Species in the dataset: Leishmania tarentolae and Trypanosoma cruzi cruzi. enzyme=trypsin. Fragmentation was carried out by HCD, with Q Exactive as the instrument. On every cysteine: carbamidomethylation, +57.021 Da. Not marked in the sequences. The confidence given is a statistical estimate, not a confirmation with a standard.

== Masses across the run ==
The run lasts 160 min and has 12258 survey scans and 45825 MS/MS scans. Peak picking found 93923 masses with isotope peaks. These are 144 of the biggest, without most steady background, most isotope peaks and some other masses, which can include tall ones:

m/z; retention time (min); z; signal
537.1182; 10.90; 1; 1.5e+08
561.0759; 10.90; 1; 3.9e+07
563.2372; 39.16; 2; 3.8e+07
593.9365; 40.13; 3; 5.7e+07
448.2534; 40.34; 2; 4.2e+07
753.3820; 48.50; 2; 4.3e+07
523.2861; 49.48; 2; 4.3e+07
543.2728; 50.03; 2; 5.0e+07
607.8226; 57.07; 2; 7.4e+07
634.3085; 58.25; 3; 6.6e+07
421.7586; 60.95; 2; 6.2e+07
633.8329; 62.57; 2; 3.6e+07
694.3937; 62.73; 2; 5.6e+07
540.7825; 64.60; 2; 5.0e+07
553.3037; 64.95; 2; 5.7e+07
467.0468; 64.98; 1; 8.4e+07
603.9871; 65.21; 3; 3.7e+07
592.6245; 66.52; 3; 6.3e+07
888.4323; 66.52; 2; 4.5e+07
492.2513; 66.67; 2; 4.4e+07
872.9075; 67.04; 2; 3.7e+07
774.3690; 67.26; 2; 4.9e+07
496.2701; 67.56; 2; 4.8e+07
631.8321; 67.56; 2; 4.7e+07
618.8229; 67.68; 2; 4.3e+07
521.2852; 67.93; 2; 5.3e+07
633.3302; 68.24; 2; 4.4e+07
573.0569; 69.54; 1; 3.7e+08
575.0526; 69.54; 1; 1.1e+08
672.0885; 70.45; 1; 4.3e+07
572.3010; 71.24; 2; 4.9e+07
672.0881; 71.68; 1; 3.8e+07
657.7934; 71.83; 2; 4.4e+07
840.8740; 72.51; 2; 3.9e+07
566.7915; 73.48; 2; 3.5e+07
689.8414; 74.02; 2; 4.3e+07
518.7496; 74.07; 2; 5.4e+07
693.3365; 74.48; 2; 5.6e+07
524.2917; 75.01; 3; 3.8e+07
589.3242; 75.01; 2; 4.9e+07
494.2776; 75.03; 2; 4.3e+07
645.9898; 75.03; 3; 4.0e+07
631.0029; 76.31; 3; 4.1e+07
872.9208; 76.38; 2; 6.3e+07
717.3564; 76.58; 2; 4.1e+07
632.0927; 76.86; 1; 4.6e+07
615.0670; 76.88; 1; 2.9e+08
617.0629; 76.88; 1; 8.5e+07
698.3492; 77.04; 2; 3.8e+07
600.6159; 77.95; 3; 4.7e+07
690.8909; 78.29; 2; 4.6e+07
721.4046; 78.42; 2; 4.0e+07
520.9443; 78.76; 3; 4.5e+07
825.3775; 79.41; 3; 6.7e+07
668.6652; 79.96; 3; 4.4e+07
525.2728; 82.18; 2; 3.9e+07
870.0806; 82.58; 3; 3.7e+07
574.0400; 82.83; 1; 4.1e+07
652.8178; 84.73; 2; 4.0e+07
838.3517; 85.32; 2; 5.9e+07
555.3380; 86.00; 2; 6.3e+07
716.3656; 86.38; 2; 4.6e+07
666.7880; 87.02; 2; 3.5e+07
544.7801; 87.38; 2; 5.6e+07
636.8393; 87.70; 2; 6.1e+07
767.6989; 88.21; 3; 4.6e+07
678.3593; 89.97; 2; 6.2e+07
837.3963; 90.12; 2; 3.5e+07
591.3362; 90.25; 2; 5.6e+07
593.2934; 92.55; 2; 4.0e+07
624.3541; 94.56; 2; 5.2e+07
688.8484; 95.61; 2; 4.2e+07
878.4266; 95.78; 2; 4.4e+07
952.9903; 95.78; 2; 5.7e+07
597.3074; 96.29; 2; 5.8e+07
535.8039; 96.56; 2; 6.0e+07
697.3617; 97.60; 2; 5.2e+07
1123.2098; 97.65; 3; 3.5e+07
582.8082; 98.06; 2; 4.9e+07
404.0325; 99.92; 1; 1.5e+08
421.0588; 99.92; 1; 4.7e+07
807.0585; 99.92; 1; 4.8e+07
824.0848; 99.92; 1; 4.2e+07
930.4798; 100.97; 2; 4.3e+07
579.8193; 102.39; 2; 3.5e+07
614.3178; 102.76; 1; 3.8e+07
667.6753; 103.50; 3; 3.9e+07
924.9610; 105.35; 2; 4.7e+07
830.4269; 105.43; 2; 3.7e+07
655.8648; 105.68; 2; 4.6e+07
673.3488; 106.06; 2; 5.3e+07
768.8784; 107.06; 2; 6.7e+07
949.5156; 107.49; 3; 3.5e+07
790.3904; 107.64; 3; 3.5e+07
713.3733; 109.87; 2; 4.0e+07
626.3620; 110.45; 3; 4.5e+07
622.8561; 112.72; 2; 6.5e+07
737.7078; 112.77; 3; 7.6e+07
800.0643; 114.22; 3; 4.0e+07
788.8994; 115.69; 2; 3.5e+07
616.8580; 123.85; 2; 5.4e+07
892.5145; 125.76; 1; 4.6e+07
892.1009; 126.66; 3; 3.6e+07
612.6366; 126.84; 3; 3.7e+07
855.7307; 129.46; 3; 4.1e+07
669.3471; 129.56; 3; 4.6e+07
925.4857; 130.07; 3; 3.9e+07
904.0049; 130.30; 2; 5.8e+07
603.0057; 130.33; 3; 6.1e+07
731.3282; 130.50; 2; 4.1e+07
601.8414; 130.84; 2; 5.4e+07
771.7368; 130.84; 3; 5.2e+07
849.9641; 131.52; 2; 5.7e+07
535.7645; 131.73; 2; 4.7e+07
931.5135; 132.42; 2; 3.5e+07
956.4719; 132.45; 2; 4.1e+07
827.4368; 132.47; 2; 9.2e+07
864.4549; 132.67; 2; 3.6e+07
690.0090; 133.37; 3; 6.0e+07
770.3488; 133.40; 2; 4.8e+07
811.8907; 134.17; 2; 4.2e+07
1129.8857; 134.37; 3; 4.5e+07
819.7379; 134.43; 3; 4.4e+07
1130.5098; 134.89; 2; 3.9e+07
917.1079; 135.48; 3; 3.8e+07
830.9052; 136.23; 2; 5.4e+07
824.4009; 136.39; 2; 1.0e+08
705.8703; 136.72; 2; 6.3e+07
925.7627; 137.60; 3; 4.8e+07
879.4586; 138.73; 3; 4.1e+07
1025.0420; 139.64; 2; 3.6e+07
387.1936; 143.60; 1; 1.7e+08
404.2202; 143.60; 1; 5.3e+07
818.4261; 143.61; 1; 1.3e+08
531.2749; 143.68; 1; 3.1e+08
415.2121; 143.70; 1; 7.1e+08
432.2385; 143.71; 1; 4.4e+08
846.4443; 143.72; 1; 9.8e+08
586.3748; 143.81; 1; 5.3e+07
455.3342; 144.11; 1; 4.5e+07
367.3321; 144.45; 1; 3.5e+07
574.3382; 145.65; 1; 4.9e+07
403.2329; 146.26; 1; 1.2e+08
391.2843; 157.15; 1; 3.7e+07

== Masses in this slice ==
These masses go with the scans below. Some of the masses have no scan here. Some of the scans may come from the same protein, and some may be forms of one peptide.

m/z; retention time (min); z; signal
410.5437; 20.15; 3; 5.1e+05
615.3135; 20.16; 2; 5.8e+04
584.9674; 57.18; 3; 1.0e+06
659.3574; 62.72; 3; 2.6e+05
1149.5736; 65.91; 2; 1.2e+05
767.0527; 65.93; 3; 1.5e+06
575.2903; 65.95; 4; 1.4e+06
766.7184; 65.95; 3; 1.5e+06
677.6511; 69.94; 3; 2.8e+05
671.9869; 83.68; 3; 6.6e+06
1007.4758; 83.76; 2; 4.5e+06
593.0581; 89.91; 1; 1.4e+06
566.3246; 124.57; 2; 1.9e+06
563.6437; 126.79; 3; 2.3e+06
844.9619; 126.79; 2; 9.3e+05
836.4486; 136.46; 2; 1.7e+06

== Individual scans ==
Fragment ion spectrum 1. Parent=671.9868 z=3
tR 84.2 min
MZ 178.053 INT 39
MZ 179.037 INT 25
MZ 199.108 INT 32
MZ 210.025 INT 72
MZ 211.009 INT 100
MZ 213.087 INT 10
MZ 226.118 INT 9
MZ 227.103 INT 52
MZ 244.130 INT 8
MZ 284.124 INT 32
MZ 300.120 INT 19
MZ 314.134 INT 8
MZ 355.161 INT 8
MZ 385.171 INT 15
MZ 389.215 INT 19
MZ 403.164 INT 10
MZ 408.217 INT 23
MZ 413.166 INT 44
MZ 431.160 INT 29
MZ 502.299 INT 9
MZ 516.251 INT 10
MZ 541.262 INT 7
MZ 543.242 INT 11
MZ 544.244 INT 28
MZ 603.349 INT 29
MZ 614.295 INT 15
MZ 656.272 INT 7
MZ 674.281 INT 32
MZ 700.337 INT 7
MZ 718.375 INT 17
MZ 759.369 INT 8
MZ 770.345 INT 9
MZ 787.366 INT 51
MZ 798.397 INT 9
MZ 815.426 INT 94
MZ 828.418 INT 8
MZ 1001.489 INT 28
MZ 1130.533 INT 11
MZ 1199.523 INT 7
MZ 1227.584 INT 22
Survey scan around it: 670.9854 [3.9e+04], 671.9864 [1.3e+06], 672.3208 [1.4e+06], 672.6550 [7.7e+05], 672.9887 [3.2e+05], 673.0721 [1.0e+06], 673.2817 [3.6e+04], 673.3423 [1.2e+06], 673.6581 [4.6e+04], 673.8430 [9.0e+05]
Candidates: {"DKPSDMIPEGEPDTLNQK": "99%"}
What each peak is:
y3	389.215
y4	502.299
y5	603.349
y6	718.375
y7	815.426
y7(2+)	408.217
y9	1001.489
y10	1130.533
y11	1227.584
y11(2+)	614.295
b2	244.130
b5	543.242
b6	674.281
b7	787.366
b11	1199.523
y7-NH3	798.397
b2-H2O	226.118
b2-NH3	227.103
b6-H2O	656.272
b7-NH3	770.345
a7	759.369
internal PD	213.087
internal PEG	284.124
internal PSD	300.120
internal PDT	314.134
internal PEGE	413.166
internal PSDM	431.160
internal PDTLN	541.262
internal PSDMI	544.244

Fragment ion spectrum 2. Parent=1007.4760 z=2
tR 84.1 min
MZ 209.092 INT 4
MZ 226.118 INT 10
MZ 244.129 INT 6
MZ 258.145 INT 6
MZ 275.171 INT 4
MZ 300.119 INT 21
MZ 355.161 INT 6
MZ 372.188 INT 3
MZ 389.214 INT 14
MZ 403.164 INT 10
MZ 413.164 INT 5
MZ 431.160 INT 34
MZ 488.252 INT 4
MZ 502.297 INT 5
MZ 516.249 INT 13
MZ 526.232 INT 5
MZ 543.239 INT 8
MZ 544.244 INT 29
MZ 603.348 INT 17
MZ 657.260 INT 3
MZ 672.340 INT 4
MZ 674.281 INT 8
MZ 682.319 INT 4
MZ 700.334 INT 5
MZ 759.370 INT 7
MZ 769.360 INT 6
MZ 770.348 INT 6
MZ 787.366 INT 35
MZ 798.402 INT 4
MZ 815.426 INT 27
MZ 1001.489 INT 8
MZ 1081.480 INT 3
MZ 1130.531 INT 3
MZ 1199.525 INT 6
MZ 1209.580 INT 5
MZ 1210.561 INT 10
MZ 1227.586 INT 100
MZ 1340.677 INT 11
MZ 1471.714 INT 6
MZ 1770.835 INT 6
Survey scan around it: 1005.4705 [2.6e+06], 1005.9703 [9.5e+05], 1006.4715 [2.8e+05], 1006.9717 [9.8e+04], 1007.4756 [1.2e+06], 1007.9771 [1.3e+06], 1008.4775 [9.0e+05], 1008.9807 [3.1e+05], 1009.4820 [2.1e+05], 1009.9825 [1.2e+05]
Same neutral mass as scan 1, at another charge and at about the same time. The peaks in common include scan 1's b11, y3, y4, y5, y7, y9, y10 and y11.
Candidates: {"DKPSDMIPEGEPDTLNQK": "99%"}
What each peak is:
y2	275.171
y3	389.214
y4	502.297
y5	603.348
y7	815.426
y9	1001.489
y10	1130.531
y11	1227.586
y12	1340.677
y13	1471.714
y16	1770.835
b2	244.129
b5	543.239
b6	674.281
b7	787.366
b11	1199.525
y2-NH3	258.145
y3-NH3	372.188
y7-NH3	798.402
y11-H2O	1209.580
y11-NH3	1210.561
b2-H2O	226.118
b6-NH3	657.260
b7-H2O	769.360
a7	759.370
internal PSD	300.119
internal PEGE	413.164
internal PSDM	431.160
internal PSDMI	544.244

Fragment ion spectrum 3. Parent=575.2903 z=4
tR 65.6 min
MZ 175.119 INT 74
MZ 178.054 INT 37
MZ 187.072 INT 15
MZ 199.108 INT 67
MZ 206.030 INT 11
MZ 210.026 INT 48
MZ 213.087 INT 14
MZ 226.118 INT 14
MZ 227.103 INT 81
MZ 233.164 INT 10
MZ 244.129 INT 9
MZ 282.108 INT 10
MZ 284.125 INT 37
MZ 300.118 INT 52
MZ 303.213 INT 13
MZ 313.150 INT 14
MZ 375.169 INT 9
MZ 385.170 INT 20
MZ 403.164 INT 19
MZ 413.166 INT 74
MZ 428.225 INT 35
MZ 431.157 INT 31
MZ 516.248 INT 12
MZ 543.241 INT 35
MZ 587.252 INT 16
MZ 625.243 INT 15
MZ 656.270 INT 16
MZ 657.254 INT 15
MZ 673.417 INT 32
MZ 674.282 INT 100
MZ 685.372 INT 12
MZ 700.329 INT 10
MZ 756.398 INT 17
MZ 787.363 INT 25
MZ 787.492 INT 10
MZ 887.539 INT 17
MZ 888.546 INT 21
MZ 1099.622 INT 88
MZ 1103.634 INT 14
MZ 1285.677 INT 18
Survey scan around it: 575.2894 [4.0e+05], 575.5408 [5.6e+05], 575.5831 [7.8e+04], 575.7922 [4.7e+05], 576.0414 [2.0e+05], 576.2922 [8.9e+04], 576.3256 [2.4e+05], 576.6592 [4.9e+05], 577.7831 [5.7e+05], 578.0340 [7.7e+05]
Compared with scan 1, this peptide measures about 284.19 Da heavier. Shared peaks include that scan's b2, b5, b6 and b7. Moved by the same mass, divided by the ion's charge: scan 1's y3 to 673.417 (y5 here), y5 to 887.539 (y7 here), y7 to 1099.622 (y9 here), y9 to 1285.677 (y11 here), y11(2+) to 756.398 (y13(2+) here).
Candidates: {"DKPSDMIPEGEPDTLNQKKR": "99%"}
What each peak is:
y1	175.119
y2	303.213
y5	673.417
y7	887.539
y9	1099.622
y11	1285.677
y13(2+)	756.398
b2	244.129
b5	543.241
b6	674.282
b7	787.363
b2-H2O	226.118
b2-NH3	227.103
b6-H2O	656.270
b6-NH3	657.254
internal EG	187.072
internal PD	213.087
internal PSD-H2O	282.108
internal PEG	284.125
internal PSD	300.118
internal PEGE	413.166
internal PSDM	431.157
internal PEGEPD	625.243

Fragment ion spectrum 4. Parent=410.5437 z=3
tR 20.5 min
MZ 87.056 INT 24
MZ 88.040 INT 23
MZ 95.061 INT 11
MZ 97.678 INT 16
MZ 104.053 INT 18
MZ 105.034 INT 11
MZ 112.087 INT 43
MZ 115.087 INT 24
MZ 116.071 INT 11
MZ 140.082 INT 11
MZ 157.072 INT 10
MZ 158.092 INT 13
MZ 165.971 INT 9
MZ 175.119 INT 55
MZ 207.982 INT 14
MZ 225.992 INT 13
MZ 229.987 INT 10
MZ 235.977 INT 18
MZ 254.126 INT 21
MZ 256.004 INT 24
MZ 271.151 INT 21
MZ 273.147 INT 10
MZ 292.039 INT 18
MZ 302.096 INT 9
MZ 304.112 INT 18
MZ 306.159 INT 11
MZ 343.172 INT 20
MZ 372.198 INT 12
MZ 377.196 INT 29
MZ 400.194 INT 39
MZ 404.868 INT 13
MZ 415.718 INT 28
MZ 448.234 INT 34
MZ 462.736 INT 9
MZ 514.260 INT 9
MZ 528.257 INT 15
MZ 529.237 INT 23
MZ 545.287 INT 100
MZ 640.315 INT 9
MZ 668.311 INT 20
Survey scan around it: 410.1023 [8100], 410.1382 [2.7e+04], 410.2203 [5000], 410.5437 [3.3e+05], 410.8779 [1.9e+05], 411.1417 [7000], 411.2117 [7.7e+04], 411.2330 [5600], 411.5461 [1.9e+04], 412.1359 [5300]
Candidates: {"NREERPAAMR": "99%"}
What each peak is:
y1	175.119
y2	306.159
y3	377.196
y4	448.234
y5	545.287
y5(2+)	273.147
y7(2+)	415.718
b2	271.151
b3	400.194
b4	529.237
b5(2+)	343.172
b8(2+)	462.736
b9(2+)	528.257
y1-NH3	158.092
b2-NH3	254.126
b5-NH3	668.311
a1	87.056
a3	372.198
precursor-NH3(3+)	404.868
imm(M)	104.053
imm(R-NH3)	112.087

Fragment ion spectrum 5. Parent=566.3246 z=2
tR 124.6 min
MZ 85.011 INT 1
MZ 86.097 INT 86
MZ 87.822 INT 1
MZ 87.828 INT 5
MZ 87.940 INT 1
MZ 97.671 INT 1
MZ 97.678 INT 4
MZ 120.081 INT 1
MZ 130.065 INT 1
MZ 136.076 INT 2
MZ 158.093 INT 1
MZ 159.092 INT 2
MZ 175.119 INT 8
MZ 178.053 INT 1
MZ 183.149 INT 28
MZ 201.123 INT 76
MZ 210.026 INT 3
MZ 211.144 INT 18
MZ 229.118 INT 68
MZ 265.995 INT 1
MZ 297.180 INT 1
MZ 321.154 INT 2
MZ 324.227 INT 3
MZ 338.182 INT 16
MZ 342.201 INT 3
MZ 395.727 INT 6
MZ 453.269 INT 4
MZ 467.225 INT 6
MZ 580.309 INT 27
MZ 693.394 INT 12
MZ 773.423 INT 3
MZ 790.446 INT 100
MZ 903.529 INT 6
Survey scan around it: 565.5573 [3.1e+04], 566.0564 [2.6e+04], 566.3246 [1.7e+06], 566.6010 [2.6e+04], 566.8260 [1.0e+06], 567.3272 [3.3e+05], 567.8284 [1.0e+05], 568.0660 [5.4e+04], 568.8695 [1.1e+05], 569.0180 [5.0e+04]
Candidates: {"DIIPIIEYR": "99%"}
What each peak is:
y1	175.119
y2	338.182
y3	467.225
y4	580.309
y5	693.394
y6	790.446
y6(2+)	395.727
y7	903.529
b2	229.118
b3	342.201
y1-NH3	158.093
y2-NH3	321.154
y6-NH3	773.423
a2	201.123
internal IP-CO	183.149
internal IP	211.144
internal IIP	324.227
internal PIIE	453.269
imm(L/I)	86.097
imm(Y)	136.076

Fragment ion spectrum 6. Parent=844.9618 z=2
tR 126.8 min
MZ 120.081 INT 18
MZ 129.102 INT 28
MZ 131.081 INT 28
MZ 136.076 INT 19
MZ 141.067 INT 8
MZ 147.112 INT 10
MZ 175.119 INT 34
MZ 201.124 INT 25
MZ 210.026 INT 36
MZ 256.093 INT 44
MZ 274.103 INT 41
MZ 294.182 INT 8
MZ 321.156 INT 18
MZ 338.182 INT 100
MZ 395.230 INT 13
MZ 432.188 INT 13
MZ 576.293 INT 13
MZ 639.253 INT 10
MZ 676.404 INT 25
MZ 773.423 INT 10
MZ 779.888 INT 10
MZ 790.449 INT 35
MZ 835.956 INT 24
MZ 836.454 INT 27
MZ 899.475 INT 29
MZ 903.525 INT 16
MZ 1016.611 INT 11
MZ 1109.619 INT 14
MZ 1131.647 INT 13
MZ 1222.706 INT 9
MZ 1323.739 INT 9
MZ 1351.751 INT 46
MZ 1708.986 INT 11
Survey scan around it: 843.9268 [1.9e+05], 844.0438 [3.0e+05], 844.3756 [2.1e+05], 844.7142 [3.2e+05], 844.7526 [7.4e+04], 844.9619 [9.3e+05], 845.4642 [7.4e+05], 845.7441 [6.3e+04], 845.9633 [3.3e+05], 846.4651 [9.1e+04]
Compared with scan 5, the neutral mass is about 557.27 Da heavier. Shared peaks include scan 5's y1, y2, y6 and y7. Shifted by that mass: that scan's b3 to 899.475 (b7 here).
Candidates: {"QCLRDIIPIIEYR": "99%"}
What each peak is:
y1	175.119
y2	338.182
y6	790.449
y7	903.525
y8	1016.611
y9	1131.647
b7	899.475
b9	1109.619
b10	1222.706
b11	1351.751
y2-NH3	321.156
y6-NH3	773.423
precursor-H2O(2+)	835.956
precursor-NH3(2+)	836.454
imm(Y)	136.076

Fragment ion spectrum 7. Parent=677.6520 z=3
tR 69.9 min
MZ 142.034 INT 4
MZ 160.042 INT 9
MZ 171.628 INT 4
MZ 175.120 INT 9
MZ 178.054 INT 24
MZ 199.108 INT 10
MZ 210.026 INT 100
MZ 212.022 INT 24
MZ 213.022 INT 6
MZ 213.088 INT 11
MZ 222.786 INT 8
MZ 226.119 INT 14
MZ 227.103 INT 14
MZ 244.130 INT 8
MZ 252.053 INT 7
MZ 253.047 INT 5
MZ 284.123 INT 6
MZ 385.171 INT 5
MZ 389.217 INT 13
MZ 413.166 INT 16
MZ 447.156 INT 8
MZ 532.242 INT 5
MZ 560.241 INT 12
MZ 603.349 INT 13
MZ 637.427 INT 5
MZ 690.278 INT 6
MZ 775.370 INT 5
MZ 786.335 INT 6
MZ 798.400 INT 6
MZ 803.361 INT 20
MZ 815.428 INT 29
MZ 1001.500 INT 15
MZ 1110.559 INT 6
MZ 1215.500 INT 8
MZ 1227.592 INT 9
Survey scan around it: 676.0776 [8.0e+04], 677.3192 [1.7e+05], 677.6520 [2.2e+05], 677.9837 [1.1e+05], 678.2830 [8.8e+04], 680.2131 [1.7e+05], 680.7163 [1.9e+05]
Candidates: {"DKPSDM(+15.99)IPEGEPDTLNQK with an M+1 precursor": "90%"}
What each peak is:
y3	389.217
y5	603.349
y7	815.428
y9	1001.500
y11	1227.592
b2	244.130
b6	690.278
b7	803.361
y7-NH3	798.400
b2-H2O	226.119
b2-NH3	227.103
b7-NH3	786.335
a7	775.370
internal PEG	284.123
internal PEGE	413.166
internal PSDM(+15.99)	447.156
internal PSDM(+15.99)I	560.241

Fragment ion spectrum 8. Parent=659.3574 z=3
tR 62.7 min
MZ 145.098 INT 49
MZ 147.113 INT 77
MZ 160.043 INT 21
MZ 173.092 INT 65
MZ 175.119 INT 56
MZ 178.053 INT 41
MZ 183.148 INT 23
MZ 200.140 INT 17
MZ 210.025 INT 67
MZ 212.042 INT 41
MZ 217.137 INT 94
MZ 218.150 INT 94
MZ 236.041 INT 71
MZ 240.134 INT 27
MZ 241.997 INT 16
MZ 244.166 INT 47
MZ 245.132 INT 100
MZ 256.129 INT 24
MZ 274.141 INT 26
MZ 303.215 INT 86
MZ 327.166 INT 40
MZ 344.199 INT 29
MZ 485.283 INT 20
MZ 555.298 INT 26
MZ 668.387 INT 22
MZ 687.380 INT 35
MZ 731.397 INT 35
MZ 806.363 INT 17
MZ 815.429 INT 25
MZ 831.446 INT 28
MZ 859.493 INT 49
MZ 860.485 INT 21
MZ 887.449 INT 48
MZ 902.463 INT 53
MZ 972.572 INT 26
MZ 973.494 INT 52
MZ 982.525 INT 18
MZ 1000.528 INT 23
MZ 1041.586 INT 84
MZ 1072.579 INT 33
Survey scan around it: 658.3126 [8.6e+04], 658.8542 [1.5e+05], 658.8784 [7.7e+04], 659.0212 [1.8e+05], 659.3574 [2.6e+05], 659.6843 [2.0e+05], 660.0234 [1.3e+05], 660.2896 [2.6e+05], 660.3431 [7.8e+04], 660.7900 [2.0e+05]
Candidates: {"KETGENFKPLYLHDKR with an M+1 precursor": "90%"}
What each peak is:
y1	175.119
y2	303.215
y4	555.298
y5	668.387
y6	831.446
y8	1041.586
b7	806.363
b2-H2O	240.134

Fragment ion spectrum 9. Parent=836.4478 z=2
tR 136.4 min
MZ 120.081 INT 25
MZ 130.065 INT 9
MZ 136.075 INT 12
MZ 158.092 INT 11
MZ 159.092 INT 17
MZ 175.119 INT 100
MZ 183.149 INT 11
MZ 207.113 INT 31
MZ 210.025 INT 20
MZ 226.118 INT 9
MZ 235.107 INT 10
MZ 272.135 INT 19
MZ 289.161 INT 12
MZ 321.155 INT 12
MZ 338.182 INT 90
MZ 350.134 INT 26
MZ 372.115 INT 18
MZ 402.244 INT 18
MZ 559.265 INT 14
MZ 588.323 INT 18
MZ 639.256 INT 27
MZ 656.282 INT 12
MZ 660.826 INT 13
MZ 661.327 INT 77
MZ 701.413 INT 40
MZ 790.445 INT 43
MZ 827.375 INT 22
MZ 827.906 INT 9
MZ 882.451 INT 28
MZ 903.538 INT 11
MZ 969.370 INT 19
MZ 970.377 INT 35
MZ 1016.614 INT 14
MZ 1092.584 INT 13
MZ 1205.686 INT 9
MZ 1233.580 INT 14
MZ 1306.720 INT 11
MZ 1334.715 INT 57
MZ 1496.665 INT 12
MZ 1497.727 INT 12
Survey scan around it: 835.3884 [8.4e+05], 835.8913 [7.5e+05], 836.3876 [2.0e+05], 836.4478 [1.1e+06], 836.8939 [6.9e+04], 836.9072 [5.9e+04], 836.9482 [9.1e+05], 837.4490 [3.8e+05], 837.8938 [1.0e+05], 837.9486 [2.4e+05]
Relative to scan 6, this peptide measures about 17.03 Da lighter. Shared peaks include that scan's y1, y2, y6, y7 and y8. Moved by the same mass: that scan's b7 to 882.451, b9 to 1092.584, b11 to 1334.715.
Candidates: {"(-17.03)-QCLRDIIPIIEYR": "99%"}
What each peak is:
y1	175.119
y2	338.182
y6	790.445
y7	903.538
y8	1016.614
b5	656.282
b7	882.451
b9	1092.584
b11	1334.715
y1-NH3	158.092
y2-NH3	321.155
b5-NH3	639.256
a11	1306.720
internal RD	272.135
imm(Y)	136.075

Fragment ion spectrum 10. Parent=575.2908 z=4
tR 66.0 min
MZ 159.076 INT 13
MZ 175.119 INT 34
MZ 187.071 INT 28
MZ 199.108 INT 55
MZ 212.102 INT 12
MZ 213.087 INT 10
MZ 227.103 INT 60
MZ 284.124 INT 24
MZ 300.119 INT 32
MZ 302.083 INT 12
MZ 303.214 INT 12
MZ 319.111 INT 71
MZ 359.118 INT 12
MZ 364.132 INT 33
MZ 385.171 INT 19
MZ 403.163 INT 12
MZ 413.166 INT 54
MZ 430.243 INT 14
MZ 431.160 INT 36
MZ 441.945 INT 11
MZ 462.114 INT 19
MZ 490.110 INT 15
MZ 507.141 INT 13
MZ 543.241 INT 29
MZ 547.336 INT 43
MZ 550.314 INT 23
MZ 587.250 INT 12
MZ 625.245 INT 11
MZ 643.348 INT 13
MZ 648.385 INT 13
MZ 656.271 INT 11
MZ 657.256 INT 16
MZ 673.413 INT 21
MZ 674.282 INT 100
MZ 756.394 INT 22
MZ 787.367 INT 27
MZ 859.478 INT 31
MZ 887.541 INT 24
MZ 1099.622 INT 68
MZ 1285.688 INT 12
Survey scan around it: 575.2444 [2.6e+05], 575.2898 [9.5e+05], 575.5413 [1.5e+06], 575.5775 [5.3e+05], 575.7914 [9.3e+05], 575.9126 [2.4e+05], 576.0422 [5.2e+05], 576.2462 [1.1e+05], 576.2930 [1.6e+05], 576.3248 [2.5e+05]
Same precursor as scan 3 and at about the same time. Recurring here: that scan's b7, y1, y2, y5, y7, y9, y11 and y13(2+).
Candidates: {"DKPSDMIPEGEPDTLNQKKR": "90%"}
What each peak is:
y1	175.119
y2	303.214
y5	673.413
y7	887.541
y9	1099.622
y9(2+)	550.314
y11	1285.688
y11(2+)	643.348
y13(2+)	756.394
b5	543.241
b6	674.282
b7	787.367
b2-NH3	227.103
b6-H2O	656.271
b6-NH3	657.256
internal EG-CO	159.076
internal EG	187.071
internal PD	213.087
internal PEG	284.124
internal PSD	300.119
internal PEGE	413.166
internal PSDM	431.160
internal PEGEPD	625.245

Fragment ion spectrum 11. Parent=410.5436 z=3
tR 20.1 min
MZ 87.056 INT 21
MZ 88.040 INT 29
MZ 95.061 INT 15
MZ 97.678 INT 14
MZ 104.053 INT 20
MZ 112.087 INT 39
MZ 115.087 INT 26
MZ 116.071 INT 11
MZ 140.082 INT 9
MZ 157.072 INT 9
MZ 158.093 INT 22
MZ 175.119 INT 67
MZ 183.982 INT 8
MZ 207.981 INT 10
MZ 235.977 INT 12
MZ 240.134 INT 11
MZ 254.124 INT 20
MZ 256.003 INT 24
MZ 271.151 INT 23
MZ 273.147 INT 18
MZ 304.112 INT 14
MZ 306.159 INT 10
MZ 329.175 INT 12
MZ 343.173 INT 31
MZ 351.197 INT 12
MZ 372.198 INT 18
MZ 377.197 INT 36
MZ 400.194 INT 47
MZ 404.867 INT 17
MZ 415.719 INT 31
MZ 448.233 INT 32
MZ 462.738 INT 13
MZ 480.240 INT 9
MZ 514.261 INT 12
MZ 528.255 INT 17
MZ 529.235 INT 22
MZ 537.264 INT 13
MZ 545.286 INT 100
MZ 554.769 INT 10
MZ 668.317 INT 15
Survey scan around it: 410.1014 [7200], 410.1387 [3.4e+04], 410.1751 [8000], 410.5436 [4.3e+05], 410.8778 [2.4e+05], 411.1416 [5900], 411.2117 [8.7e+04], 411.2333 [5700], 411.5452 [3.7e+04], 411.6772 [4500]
Same precursor as scan 4 and at about the same time. Shared peaks include scan 4's b9(2+), y1, y2, y3, y4, y5, y5(2+) and y7(2+).
Candidates: {"NREERPAAMR": "99%"}
What each peak is:
y1	175.119
y2	306.159
y3	377.197
y4	448.233
y5	545.286
y5(2+)	273.147
y6(2+)	351.197
y7(2+)	415.719
y8(2+)	480.240
b2	271.151
b3	400.194
b4	529.235
b5(2+)	343.173
b8(2+)	462.738
b9(2+)	528.255
y1-NH3	158.093
b2-NH3	254.124
b5-NH3	668.317
a1	87.056
a3	372.198
precursor-NH3(3+)	404.867
internal PAA	240.134
imm(M)	104.053
imm(R-NH3)	112.087

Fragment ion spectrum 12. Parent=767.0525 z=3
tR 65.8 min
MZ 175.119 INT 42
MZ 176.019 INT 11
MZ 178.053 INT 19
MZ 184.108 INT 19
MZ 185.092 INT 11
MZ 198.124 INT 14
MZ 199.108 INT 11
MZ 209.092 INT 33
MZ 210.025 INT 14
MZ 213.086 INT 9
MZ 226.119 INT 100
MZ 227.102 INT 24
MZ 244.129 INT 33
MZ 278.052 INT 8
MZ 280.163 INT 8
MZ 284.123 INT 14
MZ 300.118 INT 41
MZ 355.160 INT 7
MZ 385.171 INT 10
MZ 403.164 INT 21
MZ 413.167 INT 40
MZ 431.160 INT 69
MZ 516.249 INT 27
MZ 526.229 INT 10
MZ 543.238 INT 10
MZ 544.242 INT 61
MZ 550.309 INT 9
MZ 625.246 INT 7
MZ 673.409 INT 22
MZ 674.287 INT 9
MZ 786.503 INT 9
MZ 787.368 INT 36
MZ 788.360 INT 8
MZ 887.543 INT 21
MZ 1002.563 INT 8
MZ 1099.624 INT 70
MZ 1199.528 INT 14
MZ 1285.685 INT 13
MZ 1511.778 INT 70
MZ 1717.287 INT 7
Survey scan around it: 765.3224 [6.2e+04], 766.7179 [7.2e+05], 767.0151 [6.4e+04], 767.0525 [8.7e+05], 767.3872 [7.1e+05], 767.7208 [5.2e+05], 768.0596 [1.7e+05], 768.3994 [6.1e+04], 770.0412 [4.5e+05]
Candidates: {"DKPSDMIPEGEPDTLNQKKR with an M+1 precursor": "99%"}
What each peak is:
y1	175.119
y5	673.409
y6	786.503
y7	887.543
y8	1002.563
y9	1099.624
y9(2+)	550.309
y11	1285.685
y13	1511.778
b2	244.129
b5	543.238
b6	674.287
b7	787.368
b11	1199.528
b2-H2O	226.119
b2-NH3	227.102
internal PS	185.092
internal PD	213.086
internal PEG	284.123
internal PSD	300.118
internal PEGE	413.167
internal PSDM	431.160
internal PSDMI	544.242
internal PEGEPD	625.246

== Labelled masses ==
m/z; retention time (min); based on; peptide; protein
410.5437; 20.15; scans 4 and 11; NREERPAAMR; Mitochondrial small ribosomal subunit Rsm22 (A0A640KIN5)
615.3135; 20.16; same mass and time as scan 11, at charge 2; NREERPAAMR; Mitochondrial small ribosomal subunit Rsm22 (A0A640KIN5)
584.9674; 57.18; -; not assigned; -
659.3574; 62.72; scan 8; KETGENFKPLYLHDKR with an M+1 precursor; Mitochondrial small ribosomal subunit Rsm22 (A0A640KIN5)
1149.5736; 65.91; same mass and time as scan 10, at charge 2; DKPSDMIPEGEPDTLNQKKR; Mitochondrial small ribosomal subunit Rsm22 (A0A640KIN5)
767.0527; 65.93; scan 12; DKPSDMIPEGEPDTLNQKKR with an M+1 precursor; Mitochondrial small ribosomal subunit Rsm22 (A0A640KIN5)
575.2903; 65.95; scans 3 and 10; DKPSDMIPEGEPDTLNQKKR; Mitochondrial small ribosomal subunit Rsm22 (A0A640KIN5)
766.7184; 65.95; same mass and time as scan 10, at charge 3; DKPSDMIPEGEPDTLNQKKR; Mitochondrial small ribosomal subunit Rsm22 (A0A640KIN5)
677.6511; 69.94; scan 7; DKPSDM(+15.99)IPEGEPDTLNQK with an M+1 precursor; Mitochondrial small ribosomal subunit Rsm22 (A0A640KIN5)
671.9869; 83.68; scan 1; DKPSDMIPEGEPDTLNQK; Mitochondrial small ribosomal subunit Rsm22 (A0A640KIN5)
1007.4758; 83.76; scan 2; DKPSDMIPEGEPDTLNQK; Mitochondrial small ribosomal subunit Rsm22 (A0A640KIN5)
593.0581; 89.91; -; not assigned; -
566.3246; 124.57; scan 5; DIIPIIEYR; Mitochondrial small ribosomal subunit Rsm22 (A0A640KIN5)
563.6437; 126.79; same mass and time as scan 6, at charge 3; QCLRDIIPIIEYR; Mitochondrial small ribosomal subunit Rsm22 (A0A640KIN5)
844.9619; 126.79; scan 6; QCLRDIIPIIEYR; Mitochondrial small ribosomal subunit Rsm22 (A0A640KIN5)
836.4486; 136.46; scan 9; (-17.03)-QCLRDIIPIIEYR; Mitochondrial small ribosomal subunit Rsm22 (A0A640KIN5)

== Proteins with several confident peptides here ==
- Scans 1, 2, 3, 4, 5, 6, 7, 8, 9, 10, 11 and 12: 6 peptides of Mitochondrial small ribosomal subunit Rsm22 (LtaPh_2403200, A0A640KIN5). These scans cover residues 159-201 and 207-222 of its 1040 residues.